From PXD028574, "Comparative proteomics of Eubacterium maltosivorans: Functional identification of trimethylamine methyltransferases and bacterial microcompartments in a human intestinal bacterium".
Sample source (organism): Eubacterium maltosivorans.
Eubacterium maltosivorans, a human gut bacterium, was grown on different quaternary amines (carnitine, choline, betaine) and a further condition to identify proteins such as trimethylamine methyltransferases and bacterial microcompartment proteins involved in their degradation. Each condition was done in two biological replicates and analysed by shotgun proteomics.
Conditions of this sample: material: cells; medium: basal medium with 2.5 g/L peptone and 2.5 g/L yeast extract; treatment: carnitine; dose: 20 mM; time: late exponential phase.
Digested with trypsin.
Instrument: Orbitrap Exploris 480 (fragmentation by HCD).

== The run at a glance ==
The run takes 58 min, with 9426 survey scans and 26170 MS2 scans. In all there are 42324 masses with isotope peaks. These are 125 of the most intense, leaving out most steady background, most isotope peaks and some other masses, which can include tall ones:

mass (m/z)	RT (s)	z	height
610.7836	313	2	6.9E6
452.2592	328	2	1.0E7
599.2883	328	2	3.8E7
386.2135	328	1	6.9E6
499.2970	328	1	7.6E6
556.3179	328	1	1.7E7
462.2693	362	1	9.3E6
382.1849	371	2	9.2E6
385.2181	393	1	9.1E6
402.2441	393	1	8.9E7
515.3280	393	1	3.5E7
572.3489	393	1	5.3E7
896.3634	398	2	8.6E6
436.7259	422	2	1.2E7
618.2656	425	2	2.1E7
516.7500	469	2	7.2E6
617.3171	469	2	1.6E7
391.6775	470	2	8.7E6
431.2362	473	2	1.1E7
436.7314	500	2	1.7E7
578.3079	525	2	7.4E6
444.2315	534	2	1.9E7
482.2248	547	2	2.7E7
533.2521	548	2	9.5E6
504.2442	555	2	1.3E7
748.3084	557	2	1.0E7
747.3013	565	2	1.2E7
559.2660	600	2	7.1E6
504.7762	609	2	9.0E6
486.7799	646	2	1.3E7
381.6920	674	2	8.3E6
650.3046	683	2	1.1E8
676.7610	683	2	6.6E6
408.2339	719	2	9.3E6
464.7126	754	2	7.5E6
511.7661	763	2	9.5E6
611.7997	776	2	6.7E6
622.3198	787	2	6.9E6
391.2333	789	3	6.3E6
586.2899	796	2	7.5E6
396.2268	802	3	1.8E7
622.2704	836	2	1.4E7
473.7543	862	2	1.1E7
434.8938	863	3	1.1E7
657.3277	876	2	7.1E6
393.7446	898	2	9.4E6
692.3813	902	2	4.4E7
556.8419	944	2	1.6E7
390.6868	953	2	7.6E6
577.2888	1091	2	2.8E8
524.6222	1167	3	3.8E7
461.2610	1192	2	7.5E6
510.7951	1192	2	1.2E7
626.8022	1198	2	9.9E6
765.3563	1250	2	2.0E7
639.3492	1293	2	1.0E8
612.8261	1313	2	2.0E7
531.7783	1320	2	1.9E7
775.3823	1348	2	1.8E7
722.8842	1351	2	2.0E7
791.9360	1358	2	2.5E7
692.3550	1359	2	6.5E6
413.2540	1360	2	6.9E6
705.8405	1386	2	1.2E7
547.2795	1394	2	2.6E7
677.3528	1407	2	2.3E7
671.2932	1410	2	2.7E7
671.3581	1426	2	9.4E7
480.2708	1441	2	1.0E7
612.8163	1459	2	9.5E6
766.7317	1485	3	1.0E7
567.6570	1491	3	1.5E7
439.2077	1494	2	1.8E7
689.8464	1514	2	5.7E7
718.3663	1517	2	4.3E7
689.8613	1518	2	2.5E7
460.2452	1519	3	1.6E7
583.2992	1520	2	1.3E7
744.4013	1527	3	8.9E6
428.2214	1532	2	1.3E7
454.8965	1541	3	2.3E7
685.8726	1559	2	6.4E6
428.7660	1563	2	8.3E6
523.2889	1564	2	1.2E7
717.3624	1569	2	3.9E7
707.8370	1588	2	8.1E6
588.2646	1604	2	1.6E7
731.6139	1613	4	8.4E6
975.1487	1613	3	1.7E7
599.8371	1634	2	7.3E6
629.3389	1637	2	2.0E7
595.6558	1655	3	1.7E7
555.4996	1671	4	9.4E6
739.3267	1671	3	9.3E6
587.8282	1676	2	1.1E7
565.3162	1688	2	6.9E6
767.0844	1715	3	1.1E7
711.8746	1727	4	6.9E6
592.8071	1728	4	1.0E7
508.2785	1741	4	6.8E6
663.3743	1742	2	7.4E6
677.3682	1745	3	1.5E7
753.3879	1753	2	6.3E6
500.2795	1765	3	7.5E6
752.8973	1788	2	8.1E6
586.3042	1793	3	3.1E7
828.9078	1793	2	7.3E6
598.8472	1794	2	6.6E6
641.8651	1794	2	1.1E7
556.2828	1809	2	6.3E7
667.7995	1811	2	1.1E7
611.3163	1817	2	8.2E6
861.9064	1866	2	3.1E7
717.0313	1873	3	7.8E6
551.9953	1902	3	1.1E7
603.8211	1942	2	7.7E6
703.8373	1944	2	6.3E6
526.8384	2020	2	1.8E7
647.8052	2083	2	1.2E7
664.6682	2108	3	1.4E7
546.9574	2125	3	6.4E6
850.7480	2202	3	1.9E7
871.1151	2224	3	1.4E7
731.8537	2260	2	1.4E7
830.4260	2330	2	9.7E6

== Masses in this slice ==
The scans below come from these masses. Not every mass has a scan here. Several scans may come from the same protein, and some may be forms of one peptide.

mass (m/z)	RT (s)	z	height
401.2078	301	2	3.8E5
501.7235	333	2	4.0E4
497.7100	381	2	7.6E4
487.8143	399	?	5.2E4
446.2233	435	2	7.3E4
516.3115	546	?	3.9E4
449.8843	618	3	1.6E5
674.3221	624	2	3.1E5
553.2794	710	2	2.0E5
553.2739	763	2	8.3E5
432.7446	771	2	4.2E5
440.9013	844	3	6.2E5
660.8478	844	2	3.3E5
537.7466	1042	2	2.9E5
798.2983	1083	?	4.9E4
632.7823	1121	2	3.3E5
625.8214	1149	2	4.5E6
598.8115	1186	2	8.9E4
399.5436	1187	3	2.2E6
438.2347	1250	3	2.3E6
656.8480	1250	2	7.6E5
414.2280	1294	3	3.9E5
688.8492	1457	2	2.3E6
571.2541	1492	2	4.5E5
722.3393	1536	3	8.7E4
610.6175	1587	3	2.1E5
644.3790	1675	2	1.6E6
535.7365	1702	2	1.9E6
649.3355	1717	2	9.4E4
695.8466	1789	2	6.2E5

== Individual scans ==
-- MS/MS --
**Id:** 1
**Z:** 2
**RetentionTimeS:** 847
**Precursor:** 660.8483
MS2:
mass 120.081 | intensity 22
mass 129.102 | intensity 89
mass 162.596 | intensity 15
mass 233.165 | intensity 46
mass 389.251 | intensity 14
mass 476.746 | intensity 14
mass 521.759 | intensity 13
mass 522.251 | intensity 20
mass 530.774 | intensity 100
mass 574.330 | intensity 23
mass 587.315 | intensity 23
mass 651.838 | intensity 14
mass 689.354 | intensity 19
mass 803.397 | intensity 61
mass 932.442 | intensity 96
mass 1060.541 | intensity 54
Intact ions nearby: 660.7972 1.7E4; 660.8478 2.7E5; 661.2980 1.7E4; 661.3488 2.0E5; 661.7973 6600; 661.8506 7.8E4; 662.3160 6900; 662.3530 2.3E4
Ion assignments:
ion	m/z
y9++	530.774
b8+	932.442
y7+	803.397
y9+	1060.541
a2+	233.165
y5+	574.330
y10++	587.315
immonium F	120.081
y9-NH3++	522.251
y6+	689.354
p-H2O++	651.838
b3+	389.251
y9-H2O++	521.759
Peptide call: FLKENDNATIR, 99%
Protein: Elongation factor P (efp, A0A4P9CCF5)

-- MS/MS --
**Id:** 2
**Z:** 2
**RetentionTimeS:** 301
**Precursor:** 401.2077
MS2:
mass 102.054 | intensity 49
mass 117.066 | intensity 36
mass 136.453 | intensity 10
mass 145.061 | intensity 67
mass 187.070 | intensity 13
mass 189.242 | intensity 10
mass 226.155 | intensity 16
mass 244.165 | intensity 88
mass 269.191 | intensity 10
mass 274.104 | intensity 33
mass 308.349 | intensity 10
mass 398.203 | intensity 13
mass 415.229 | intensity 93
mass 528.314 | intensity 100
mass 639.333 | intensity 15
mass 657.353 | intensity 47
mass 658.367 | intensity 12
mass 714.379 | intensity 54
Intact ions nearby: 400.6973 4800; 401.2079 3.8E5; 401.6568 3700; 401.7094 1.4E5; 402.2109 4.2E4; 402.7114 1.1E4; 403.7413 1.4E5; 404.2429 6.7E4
Ion assignments:
ion	m/z
y5+	528.314
y4+	415.229
y2+	244.165
b2+	145.061
y7+	714.379
immonium E	102.054
y6+	657.353
a2+	117.066
b3+	274.104
y2-H2O+	226.155
GE internal	187.070
y4-NH3+	398.203
Peptide call: SGELGNPK, 99%
Protein: 2-oxoacid:acceptor oxidoreductase subunit alpha (CPZ25_016880, A0A4P9CBB2)

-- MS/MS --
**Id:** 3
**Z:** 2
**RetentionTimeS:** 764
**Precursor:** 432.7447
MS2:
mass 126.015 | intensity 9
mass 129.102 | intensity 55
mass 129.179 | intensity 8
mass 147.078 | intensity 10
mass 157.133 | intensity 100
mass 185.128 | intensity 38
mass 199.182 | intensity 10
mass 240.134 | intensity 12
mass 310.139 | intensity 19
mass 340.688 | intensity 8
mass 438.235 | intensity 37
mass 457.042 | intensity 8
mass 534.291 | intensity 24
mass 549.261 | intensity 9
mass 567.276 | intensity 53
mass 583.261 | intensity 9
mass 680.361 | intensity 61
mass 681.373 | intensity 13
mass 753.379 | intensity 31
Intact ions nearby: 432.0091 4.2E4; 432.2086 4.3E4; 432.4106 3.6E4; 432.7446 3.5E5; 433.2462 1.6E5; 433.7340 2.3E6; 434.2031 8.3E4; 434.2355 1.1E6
Ion assignments:
ion	m/z
a2+	157.133
y5+	680.361
y4+	567.276
b2+	185.128
y3+	438.235
IEKY internal	534.291
y2+	310.139
y1+	147.078
y4-H2O+	549.261
y5++	340.688
Peptide call: ALIEKYQ, 99%
Protein: Delta-aminolevulinic acid dehydratase (CPZ25_016795, A0A4P9CDF0)

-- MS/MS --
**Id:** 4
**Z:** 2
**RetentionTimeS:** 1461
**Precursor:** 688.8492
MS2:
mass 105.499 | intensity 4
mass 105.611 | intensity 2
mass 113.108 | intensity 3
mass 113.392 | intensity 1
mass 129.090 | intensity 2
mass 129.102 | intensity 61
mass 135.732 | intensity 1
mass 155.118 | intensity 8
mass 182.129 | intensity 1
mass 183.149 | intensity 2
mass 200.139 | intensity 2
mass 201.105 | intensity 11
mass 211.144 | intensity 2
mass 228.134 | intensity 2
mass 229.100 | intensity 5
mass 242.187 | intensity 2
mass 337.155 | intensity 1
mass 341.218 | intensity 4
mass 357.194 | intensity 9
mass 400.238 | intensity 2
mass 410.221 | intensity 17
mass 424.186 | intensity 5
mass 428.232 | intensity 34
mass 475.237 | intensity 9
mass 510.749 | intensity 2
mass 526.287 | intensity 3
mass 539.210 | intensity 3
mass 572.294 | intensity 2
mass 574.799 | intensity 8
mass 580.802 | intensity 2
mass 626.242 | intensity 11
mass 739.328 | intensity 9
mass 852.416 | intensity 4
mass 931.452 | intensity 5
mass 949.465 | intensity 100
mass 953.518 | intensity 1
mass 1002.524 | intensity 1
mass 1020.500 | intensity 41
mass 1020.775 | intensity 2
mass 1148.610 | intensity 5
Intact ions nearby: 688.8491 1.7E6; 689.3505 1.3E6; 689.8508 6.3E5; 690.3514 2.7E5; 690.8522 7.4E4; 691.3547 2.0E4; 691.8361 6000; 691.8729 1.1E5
Ion assignments: -
Peptide call: no confident match

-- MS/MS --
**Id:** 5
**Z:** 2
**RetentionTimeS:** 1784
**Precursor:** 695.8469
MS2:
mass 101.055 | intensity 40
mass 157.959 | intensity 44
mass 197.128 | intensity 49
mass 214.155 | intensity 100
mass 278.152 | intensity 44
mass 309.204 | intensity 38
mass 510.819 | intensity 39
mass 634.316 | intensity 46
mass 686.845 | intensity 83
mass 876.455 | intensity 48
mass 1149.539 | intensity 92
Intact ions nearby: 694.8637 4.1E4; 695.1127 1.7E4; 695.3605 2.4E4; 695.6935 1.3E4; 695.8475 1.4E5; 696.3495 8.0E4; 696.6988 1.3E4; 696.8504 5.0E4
Ion assignments:
ion	m/z
a2+	214.155
y11+	1149.539
p-H2O++	686.845
y8+	876.455
y6+	634.316
y2+	278.152
Peptide call: QLSGEEIADAVMK, 90%
Protein: 2-oxoacid:acceptor oxidoreductase subunit alpha (CPZ25_016880, A0A4P9CBB2)

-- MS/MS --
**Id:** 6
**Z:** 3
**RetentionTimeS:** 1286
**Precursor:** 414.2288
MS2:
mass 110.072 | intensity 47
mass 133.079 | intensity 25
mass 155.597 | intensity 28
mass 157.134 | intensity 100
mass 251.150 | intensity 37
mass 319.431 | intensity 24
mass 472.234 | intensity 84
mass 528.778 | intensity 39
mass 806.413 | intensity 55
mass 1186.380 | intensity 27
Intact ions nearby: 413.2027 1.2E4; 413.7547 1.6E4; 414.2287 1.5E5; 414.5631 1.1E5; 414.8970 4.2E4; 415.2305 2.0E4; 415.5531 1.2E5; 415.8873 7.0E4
Ion assignments:
ion	m/z
a2+	157.134
y8++	472.234
y7+	806.413
immonium H	110.072
y9++	528.778
LH internal	251.150
Peptide call: ALLHC(pam)DASVLK, 35%
Protein: 2-oxoacid:acceptor oxidoreductase subunit alpha (CPZ25_016880, A0A4P9CBB2), if the peptide is right

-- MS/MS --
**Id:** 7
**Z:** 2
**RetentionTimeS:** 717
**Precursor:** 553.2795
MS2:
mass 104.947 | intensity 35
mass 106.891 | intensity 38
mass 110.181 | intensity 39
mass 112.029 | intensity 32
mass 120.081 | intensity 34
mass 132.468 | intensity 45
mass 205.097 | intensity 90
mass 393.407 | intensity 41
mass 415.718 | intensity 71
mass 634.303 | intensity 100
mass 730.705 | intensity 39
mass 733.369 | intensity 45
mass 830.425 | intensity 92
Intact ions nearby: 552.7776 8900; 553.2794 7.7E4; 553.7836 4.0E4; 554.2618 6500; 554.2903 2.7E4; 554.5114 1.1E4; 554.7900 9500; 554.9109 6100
Ion assignments:
ion	m/z
y6+	634.303
y8+	830.425
b2+	205.097
y8++	415.718
y7+	733.369
immonium F	120.081
Peptide call: FGAPVGATEEK, 90%
Protein: Uncharacterized protein (CPZ25_001485, A0A4P9C635)

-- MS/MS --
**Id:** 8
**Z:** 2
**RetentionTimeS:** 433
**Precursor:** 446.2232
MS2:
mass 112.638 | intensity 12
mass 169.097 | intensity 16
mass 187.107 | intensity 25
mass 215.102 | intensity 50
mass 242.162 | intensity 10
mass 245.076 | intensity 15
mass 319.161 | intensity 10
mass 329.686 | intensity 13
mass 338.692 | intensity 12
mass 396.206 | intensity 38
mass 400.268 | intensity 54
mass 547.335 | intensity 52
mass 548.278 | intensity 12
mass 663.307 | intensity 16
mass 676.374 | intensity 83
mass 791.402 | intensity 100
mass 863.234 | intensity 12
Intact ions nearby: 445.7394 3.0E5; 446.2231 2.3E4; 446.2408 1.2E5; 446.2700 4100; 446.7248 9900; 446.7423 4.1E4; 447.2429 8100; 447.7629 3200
Ion assignments: -
Peptide call: unknown

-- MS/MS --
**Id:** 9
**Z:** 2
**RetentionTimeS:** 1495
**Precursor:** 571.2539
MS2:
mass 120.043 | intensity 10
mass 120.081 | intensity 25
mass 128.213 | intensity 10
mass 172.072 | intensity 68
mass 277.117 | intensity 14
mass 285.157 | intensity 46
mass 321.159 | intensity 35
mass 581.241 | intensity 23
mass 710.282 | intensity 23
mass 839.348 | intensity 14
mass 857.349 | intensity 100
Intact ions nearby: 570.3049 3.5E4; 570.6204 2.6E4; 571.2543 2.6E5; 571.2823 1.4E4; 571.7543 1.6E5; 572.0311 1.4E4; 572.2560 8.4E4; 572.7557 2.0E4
Ion assignments:
ion	m/z
y6+	857.349
b2+	172.072
b3+	285.157
y2+	321.159
immonium F	120.081
y5+	710.282
y4+	581.241
y6-H2O+	839.348
FE internal	277.117
Peptide call: NGIFEEMC(pam)K, 75%
Protein: 5,10-methylenetetrahydrofolate reductase (CPZ25_011930, A0A4P9C970), if the peptide is right

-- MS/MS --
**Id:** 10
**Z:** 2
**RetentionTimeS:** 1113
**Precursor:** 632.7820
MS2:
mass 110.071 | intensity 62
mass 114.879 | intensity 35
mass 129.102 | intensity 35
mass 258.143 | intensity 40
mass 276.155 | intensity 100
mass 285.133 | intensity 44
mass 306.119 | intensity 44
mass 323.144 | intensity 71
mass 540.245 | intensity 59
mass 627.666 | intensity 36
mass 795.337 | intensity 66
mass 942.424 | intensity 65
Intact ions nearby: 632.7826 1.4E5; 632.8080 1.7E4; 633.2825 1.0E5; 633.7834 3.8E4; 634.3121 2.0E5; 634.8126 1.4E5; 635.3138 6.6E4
Ion assignments:
ion	m/z
y2+	276.155
b3+	323.144
y7+	795.337
y8+	942.424
immonium H	110.071
y9++	540.245
HF internal	285.133
b3-NH3+	306.119
y2-H2O+	258.143
y1-H2O+	129.102
Peptide call: ANHFDAFADEK, 90%
Protein: Phosphoglucomutase (CPZ25_010905, A0A4P9C8Q9)

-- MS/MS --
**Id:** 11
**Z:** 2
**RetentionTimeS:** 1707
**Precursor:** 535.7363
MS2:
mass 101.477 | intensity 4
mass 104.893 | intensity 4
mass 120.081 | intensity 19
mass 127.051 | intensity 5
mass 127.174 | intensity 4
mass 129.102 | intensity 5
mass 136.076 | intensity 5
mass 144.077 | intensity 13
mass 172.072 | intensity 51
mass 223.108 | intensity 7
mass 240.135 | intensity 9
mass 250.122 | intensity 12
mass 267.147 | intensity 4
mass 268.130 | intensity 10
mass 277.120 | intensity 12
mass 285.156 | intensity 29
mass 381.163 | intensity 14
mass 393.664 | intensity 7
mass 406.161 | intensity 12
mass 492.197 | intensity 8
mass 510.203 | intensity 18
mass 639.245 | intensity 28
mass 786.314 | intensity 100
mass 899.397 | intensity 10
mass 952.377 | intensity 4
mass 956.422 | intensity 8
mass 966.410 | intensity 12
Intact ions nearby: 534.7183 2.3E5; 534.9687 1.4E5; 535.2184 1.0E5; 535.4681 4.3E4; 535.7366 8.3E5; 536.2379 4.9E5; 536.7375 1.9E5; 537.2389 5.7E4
Ion assignments:
ion	m/z
y6+	786.314
b2+	172.072
b3+	285.156
y5+	639.245
immonium F	120.081
y4+	510.203
y3+	381.163
a2+	144.077
y2+	250.122
FE internal	277.120
FEE internal	406.161
y7+	899.397
b3-NH3+	268.130
y8+	956.422
y4-H2O+	492.197
y6++	393.664
y1-H2O+	129.102
b3-H2O+	267.147
Peptide call: NGIFEEMCK, 99%
Protein: 5,10-methylenetetrahydrofolate reductase (CPZ25_011930, A0A4P9C970)

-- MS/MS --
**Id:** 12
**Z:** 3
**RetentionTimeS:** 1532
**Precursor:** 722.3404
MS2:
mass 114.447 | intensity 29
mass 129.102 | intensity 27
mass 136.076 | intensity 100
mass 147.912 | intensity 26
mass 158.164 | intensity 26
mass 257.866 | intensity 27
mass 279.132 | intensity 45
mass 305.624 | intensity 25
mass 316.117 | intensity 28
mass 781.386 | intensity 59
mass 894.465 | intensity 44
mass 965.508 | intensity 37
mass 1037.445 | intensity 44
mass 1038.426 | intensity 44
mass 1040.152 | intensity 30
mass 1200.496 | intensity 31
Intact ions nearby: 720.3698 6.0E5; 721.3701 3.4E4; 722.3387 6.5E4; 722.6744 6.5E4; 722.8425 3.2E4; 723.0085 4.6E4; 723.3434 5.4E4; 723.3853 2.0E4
Ion assignments:
ion	m/z
immonium Y	136.076
y7+	781.386
b9+	1037.445
y8+	894.465
y9+	965.508
y1-H2O+	129.102
Peptide call: SYEKDDLDAYAITNYGAQK, 60%
Protein: TetR/AcrR family transcriptional regulator (CPZ25_006090, A0A4P9C8E3), if the peptide is right

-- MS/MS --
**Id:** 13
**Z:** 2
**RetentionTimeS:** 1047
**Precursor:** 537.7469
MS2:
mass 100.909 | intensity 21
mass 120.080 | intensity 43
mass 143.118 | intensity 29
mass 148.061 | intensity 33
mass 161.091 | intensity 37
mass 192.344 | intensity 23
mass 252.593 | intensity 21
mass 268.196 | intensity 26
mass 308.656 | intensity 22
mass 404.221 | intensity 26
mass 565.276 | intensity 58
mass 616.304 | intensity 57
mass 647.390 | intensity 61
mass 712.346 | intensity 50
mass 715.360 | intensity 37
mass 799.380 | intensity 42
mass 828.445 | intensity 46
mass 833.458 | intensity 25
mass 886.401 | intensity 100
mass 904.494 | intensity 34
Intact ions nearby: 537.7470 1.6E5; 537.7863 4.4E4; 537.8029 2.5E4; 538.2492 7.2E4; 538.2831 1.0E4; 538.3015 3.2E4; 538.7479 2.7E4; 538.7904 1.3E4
Ion assignments:
ion	m/z
y8+	886.401
y5+	565.276
y6+	712.346
immonium F	120.080
y7+	799.380
a2+	161.091
Peptide call: STSSFSCLSR, 90%
Protein: Keratin, type II cytoskeletal 2 epidermal (KRT2, P35908, Homo sapiens) (or a close relative), a common contaminant

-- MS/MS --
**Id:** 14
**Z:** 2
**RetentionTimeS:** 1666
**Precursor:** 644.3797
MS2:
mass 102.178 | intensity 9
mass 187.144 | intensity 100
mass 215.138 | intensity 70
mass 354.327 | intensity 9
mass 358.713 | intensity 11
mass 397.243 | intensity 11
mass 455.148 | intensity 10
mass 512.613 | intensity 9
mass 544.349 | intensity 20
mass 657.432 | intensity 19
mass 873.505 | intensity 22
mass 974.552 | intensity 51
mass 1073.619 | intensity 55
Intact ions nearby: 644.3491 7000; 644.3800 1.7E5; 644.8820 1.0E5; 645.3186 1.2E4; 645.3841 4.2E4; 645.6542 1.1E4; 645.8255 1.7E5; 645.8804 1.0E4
Ion assignments:
ion	m/z
a2+	187.144
b2+	215.138
y11+	1073.619
y10+	974.552
y9+	873.505
y6+	544.349
y7+	657.432
b4-H2O+	397.243
Peptide call: TIVTSELGGIVAK, 90%
Protein: Phosphoglucomutase (CPZ25_010905, A0A4P9C8Q9)

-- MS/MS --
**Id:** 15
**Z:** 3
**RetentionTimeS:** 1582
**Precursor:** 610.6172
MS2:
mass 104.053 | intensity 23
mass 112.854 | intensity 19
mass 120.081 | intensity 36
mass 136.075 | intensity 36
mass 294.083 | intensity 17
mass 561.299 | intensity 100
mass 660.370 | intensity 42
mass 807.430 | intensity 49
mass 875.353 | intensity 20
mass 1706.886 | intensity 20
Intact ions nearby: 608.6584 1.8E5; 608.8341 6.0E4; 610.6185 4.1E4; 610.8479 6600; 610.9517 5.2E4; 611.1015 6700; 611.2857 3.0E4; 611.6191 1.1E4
Ion assignments:
ion	m/z
y5+	561.299
y7+	807.430
y6+	660.370
immonium Y	136.075
immonium F	120.081
immonium M	104.053
b8-NH3+	875.353
Peptide call: ETYPANDTMFVGETVR, 60%
Protein: 5,10-methylenetetrahydrofolate reductase (CPZ25_011930, A0A4P9C970), if the peptide is right

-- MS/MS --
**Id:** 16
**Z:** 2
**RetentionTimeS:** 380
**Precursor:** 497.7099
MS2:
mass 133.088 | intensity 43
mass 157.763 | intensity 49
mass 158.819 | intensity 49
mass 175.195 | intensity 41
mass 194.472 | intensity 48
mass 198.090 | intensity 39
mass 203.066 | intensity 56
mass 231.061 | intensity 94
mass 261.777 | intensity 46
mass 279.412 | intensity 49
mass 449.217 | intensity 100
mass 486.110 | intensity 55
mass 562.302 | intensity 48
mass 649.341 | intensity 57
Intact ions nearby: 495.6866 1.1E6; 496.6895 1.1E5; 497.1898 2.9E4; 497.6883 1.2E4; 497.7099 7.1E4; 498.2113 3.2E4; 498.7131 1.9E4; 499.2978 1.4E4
Ion assignments:
ion	m/z
y4+	449.217
b2+	231.061
y6+	649.341
a2+	203.066
y5+	562.302
Peptide call: DDDSIGC(pam)AK, 70%
Protein: UPF0210 protein CPZ25_004970 (CPZ25_004970, A0A2A5T9U1), if the peptide is right

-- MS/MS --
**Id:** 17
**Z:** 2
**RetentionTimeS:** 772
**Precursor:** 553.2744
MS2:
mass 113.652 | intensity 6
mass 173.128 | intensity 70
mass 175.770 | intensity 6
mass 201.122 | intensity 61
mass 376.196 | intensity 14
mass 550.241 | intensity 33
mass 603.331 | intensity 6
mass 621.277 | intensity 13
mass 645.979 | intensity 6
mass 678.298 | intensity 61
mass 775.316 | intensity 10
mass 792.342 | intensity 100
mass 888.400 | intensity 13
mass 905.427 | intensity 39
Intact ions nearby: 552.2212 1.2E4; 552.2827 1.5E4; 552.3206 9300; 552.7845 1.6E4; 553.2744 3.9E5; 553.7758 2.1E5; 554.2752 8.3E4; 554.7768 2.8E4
Ion assignments:
ion	m/z
y8+	792.342
a2+	173.128
y7+	678.298
b2+	201.122
y9+	905.427
y5+	550.241
y4+	376.196
y9-NH3+	888.400
y6+	621.277
y8-NH3+	775.316
Peptide call: SLLNGAC(pam)GGSR, 90%
Protein: 5,10-methylenetetrahydrofolate reductase (CPZ25_011930, A0A4P9C970)

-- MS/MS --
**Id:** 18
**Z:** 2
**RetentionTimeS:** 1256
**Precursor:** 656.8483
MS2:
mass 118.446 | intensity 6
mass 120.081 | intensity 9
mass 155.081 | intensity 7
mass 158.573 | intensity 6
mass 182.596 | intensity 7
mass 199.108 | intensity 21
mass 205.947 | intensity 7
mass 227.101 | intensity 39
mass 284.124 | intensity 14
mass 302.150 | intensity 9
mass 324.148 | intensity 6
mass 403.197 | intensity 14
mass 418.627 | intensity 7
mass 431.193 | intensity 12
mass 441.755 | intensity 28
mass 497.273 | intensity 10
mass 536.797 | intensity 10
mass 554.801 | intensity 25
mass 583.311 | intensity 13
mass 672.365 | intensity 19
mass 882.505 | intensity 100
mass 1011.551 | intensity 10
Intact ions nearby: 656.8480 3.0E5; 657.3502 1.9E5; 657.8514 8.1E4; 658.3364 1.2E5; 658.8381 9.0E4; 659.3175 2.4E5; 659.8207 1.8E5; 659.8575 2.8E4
Ion assignments:
ion	m/z
y8+	882.505
PE internal	227.101
y8++	441.755
y10++	554.801
PE-CO internal	199.108
y6+	672.365
GPE internal	284.124
a4+	403.197
y11++	583.311
b4+	431.193
y9+	1011.551
y9-H2O++	497.273
immonium F	120.081
b3+	302.150
GP internal	155.081
Peptide call: FGPEPITSHSLK, 90%
Protein: 2-oxoacid:acceptor oxidoreductase subunit alpha (CPZ25_016880, A0A4P9CBB2)

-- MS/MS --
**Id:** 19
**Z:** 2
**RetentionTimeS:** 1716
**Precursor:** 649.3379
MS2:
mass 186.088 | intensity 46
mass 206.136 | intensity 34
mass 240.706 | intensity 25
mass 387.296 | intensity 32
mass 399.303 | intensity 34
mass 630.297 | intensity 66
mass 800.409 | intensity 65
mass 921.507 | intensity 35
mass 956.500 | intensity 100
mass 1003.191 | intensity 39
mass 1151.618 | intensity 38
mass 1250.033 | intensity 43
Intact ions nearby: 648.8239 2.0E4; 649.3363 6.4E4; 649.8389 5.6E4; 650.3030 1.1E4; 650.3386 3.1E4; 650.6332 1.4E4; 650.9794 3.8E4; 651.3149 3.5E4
Ion assignments:
ion	m/z
y9+	956.500
y5+	630.297
y7+	800.409
b2+	186.088
Peptide call: NAGVGVGLPDWGR, 90%
Protein: Selenium-dependent xanthine dehydrogenase (xdh, A0A2A5TA03)

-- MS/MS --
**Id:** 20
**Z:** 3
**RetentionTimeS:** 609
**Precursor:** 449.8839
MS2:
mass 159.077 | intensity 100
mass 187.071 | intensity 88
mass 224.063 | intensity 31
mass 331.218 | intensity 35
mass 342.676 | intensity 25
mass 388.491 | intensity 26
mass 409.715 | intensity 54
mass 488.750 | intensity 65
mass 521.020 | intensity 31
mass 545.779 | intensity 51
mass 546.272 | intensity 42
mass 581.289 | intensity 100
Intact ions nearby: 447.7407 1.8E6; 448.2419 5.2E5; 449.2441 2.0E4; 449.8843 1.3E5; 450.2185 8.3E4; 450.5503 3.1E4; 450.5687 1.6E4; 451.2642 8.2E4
Ion assignments:
ion	m/z
y11++	581.289
a2+	159.077
b2+	187.071
y9++	488.750
y7++	409.715
y2+	331.218
Peptide call: DAANSAPAFGDRR, 90%
Protein: Delta-aminolevulinic acid dehydratase (CPZ25_016795, A0A4P9CDF0)

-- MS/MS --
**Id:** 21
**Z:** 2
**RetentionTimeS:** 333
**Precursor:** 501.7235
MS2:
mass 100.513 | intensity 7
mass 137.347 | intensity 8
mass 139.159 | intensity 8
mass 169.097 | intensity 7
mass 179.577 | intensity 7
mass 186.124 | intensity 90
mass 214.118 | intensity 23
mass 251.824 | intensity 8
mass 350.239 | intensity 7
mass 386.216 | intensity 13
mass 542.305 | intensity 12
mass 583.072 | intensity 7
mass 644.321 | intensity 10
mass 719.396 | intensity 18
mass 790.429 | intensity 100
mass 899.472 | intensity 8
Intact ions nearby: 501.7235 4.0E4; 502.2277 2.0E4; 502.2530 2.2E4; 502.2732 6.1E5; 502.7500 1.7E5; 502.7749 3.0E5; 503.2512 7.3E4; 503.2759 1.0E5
Ion assignments:
ion	m/z
y3+	386.216
y5+	542.305
Peptide call: DCNQGVPNR, 90%
Protein: Vitamin B12-dependent ribonucleotide reductase (CPZ25_002855, A0A4P9C4M6)

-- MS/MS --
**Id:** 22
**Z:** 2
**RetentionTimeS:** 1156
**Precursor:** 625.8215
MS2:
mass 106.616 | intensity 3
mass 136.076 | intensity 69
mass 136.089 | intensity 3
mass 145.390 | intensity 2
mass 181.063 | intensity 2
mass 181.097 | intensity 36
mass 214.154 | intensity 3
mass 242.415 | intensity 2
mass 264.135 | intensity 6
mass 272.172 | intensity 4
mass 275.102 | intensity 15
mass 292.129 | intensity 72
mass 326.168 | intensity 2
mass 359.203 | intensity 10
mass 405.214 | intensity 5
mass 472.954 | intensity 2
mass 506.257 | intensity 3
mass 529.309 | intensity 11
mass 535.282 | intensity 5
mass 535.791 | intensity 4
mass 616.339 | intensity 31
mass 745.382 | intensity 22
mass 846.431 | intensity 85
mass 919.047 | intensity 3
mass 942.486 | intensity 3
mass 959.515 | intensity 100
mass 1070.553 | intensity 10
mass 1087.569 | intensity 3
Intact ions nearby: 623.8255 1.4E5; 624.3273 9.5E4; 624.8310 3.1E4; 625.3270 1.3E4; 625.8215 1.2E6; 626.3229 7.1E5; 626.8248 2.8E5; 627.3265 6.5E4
Ion assignments:
ion	m/z
y9+	959.515
y8+	846.431
b2+	292.129
immonium Y	136.076
y6+	616.339
y7+	745.382
b2-NH3+	275.102
y5+	529.309
y10-NH3+	1070.553
y3+	359.203
a2+	264.135
y10-H2O++	535.282
b3+	405.214
y2+	272.172
y10+	1087.569
b4+	506.257
y9-NH3+	942.486
Peptide call: YQITESGISPR, 99%
Protein: 2-oxoacid:acceptor oxidoreductase subunit alpha (CPZ25_016880, A0A4P9CBB2)

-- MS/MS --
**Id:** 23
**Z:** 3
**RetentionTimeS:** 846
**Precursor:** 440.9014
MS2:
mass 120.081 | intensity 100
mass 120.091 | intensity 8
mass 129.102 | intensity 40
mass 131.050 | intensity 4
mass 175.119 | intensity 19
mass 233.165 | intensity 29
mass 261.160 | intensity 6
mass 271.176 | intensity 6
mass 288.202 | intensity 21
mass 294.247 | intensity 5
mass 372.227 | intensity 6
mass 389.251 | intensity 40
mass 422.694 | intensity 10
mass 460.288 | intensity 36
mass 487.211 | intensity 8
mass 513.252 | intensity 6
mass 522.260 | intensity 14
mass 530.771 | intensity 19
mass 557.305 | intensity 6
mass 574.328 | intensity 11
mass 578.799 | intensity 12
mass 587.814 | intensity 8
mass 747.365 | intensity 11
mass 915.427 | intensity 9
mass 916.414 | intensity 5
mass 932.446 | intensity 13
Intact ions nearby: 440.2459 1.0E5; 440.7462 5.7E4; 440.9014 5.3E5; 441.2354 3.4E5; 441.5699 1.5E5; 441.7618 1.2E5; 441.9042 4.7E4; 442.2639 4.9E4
Same neutral mass as scan 1, in a different charge state and at about the same time. Recurring here: that scan's b3+, b8+, y5+ and y9++.
Ion assignments:
ion	m/z
immonium F	120.081
b3+	389.251
y4+	460.288
a2+	233.165
y2+	288.202
y9++	530.771
y1+	175.119
y9-NH3++	522.260
b8+	932.446
y10-NH3++	578.799
y5+	574.328
b6+	747.365
b7-NH3++	422.694
b8-NH3+	915.427
KEND internal	487.211
y5-NH3+	557.305
b2+	261.160
b3-NH3+	372.227
y2-NH3+	271.176
Peptide call: FLKENDNATIR, 99%
Protein: Elongation factor P (efp, A0A4P9CCF5)

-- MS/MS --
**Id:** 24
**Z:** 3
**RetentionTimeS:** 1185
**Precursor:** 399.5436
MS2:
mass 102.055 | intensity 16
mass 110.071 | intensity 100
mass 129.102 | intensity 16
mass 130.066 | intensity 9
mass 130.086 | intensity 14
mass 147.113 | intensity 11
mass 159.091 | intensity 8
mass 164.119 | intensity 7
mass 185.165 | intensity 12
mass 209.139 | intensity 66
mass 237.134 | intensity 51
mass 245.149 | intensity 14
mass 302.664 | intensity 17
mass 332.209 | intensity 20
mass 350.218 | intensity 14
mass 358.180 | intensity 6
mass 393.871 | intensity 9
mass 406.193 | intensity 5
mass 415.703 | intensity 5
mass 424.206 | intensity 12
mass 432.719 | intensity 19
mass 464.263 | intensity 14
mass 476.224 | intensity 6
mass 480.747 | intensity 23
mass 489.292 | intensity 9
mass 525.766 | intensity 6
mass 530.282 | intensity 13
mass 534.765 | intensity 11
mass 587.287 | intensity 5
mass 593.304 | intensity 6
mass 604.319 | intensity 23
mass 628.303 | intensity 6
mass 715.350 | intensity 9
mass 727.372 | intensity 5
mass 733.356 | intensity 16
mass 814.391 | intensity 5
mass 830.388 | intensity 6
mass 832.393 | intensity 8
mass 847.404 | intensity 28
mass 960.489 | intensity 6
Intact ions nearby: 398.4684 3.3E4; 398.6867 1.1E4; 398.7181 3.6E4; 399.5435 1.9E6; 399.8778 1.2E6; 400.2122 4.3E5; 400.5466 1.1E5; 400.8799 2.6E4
Ion assignments:
ion	m/z
immonium H	110.071
a2+	209.139
b2+	237.134
y6+	847.404
y4+	604.319
y7++	480.747
b3-H2O+	332.209
b7++	432.719
y4++	302.664
y1-H2O+	129.102
y5+	733.356
immonium E	102.055
b3+	350.218
y1-NH3+	130.086
b4+	464.263
y3++	245.149
y8++	530.282
y6++	424.206
y1+	147.113
p-NH3+++	393.871
y5-H2O+	715.350
y3+	489.292
immonium W	159.091
b5+	593.304
y7+	960.489
y5-H2O++	358.180
y4-NH3+	587.287
Peptide call: HVLNEDRWK, 99%
Protein: 3-dehydroquinate dehydratase (aroD, A0A4P9CAX8)

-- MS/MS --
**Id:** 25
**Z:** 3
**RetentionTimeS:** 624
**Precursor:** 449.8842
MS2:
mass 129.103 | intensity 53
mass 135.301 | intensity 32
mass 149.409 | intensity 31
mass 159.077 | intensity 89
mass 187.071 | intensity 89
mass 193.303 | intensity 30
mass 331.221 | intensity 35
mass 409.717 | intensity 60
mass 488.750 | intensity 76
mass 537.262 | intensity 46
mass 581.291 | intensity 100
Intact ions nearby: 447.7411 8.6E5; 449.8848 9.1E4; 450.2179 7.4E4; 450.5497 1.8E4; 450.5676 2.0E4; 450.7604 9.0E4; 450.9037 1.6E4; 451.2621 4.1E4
Same precursor as scan 20 and at about the same time. Shared peaks include scan 20's b2+, y2+, y7++, y9++ and y11++.
Ion assignments:
ion	m/z
y11++	581.291
a2+	159.077
b2+	187.071
y9++	488.750
y7++	409.717
y10-NH3++	537.262
y2+	331.221
Peptide call: DAANSAPAFGDRR, 90%
Protein: Delta-aminolevulinic acid dehydratase (CPZ25_016795, A0A4P9CDF0)

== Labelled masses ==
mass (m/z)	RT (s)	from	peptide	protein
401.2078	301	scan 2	SGELGNPK	2-oxoacid:acceptor oxidoreductase subunit alpha (A0A4P9CBB2)
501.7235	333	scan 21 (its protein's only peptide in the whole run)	DCNQGVPNR	Vitamin B12-dependent ribonucleotide reductase (A0A4P9C4M6) (rests on one peptide)
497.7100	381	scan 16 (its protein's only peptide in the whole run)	DDDSIGC(pam)AK (uncertain)	UPF0210 protein CPZ25_004970 (A0A2A5T9U1), if the peptide is right (rests on one peptide)
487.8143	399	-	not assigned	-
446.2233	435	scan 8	not assigned	-
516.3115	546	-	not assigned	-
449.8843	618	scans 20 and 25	DAANSAPAFGDRR	Delta-aminolevulinic acid dehydratase (A0A4P9CDF0)
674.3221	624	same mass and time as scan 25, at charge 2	DAANSAPAFGDRR	Delta-aminolevulinic acid dehydratase (A0A4P9CDF0)
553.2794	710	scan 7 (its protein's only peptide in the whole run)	FGAPVGATEEK	Uncharacterized protein (A0A4P9C635) (rests on one peptide)
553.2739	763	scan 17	SLLNGAC(pam)GGSR	5,10-methylenetetrahydrofolate reductase (A0A4P9C970)
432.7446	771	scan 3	ALIEKYQ	Delta-aminolevulinic acid dehydratase (A0A4P9CDF0)
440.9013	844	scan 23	FLKENDNATIR	efp
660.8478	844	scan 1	FLKENDNATIR	efp
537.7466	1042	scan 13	STSSFSCLSR	KRT2 of Homo sapiens (or a close relative), a contaminant
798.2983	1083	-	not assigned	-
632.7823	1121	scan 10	ANHFDAFADEK	Phosphoglucomutase (A0A4P9C8Q9)
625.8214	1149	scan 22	YQITESGISPR	2-oxoacid:acceptor oxidoreductase subunit alpha (A0A4P9CBB2)
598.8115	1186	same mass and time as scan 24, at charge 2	HVLNEDRWK	aroD
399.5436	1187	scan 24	HVLNEDRWK	aroD
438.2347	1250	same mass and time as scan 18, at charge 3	FGPEPITSHSLK	2-oxoacid:acceptor oxidoreductase subunit alpha (A0A4P9CBB2)
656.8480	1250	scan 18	FGPEPITSHSLK	2-oxoacid:acceptor oxidoreductase subunit alpha (A0A4P9CBB2)
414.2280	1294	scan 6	ALLHC(pam)DASVLK (only a guess)	2-oxoacid:acceptor oxidoreductase subunit alpha (A0A4P9CBB2), if the peptide is right
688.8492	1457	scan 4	not assigned	-
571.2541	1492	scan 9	NGIFEEMC(pam)K (uncertain)	5,10-methylenetetrahydrofolate reductase (A0A4P9C970), if the peptide is right
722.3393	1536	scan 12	SYEKDDLDAYAITNYGAQK (uncertain)	TetR/AcrR family transcriptional regulator (A0A4P9C8E3), if the peptide is right
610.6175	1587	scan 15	ETYPANDTMFVGETVR (uncertain)	5,10-methylenetetrahydrofolate reductase (A0A4P9C970), if the peptide is right
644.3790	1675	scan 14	TIVTSELGGIVAK	Phosphoglucomutase (A0A4P9C8Q9)
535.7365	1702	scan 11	NGIFEEMCK	5,10-methylenetetrahydrofolate reductase (A0A4P9C970)
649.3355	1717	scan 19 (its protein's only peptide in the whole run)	NAGVGVGLPDWGR	xdh (rests on one peptide)
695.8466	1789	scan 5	QLSGEEIADAVMK	2-oxoacid:acceptor oxidoreductase subunit alpha (A0A4P9CBB2)

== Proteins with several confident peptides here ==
- Scans 2, 5, 18 and 22: 4 peptides of 2-oxoacid:acceptor oxidoreductase subunit alpha (CPZ25_016880, A0A4P9CBB2). These scans cover residues 53-64, 111-118, 383-393 and 541-553 of its 557 residues. Scan 6 may belong here too.
- Scans 3, 20 and 25: 2 peptides of Delta-aminolevulinic acid dehydratase (CPZ25_016795, A0A4P9CDF0). These scans cover residues 202-214 and 315-321 of its 321 residues.
- Scans 10 and 14: 2 peptides of Phosphoglucomutase (CPZ25_010905, A0A4P9C8Q9). These scans cover residues 348-360 and 474-484 of its 567 residues.
- Scans 11 and 17: 2 peptides of 5,10-methylenetetrahydrofolate reductase (CPZ25_011930, A0A4P9C970). These scans cover residues 123-131 and 153-163 of its 221 residues. Scans 9 and 15 may belong here too.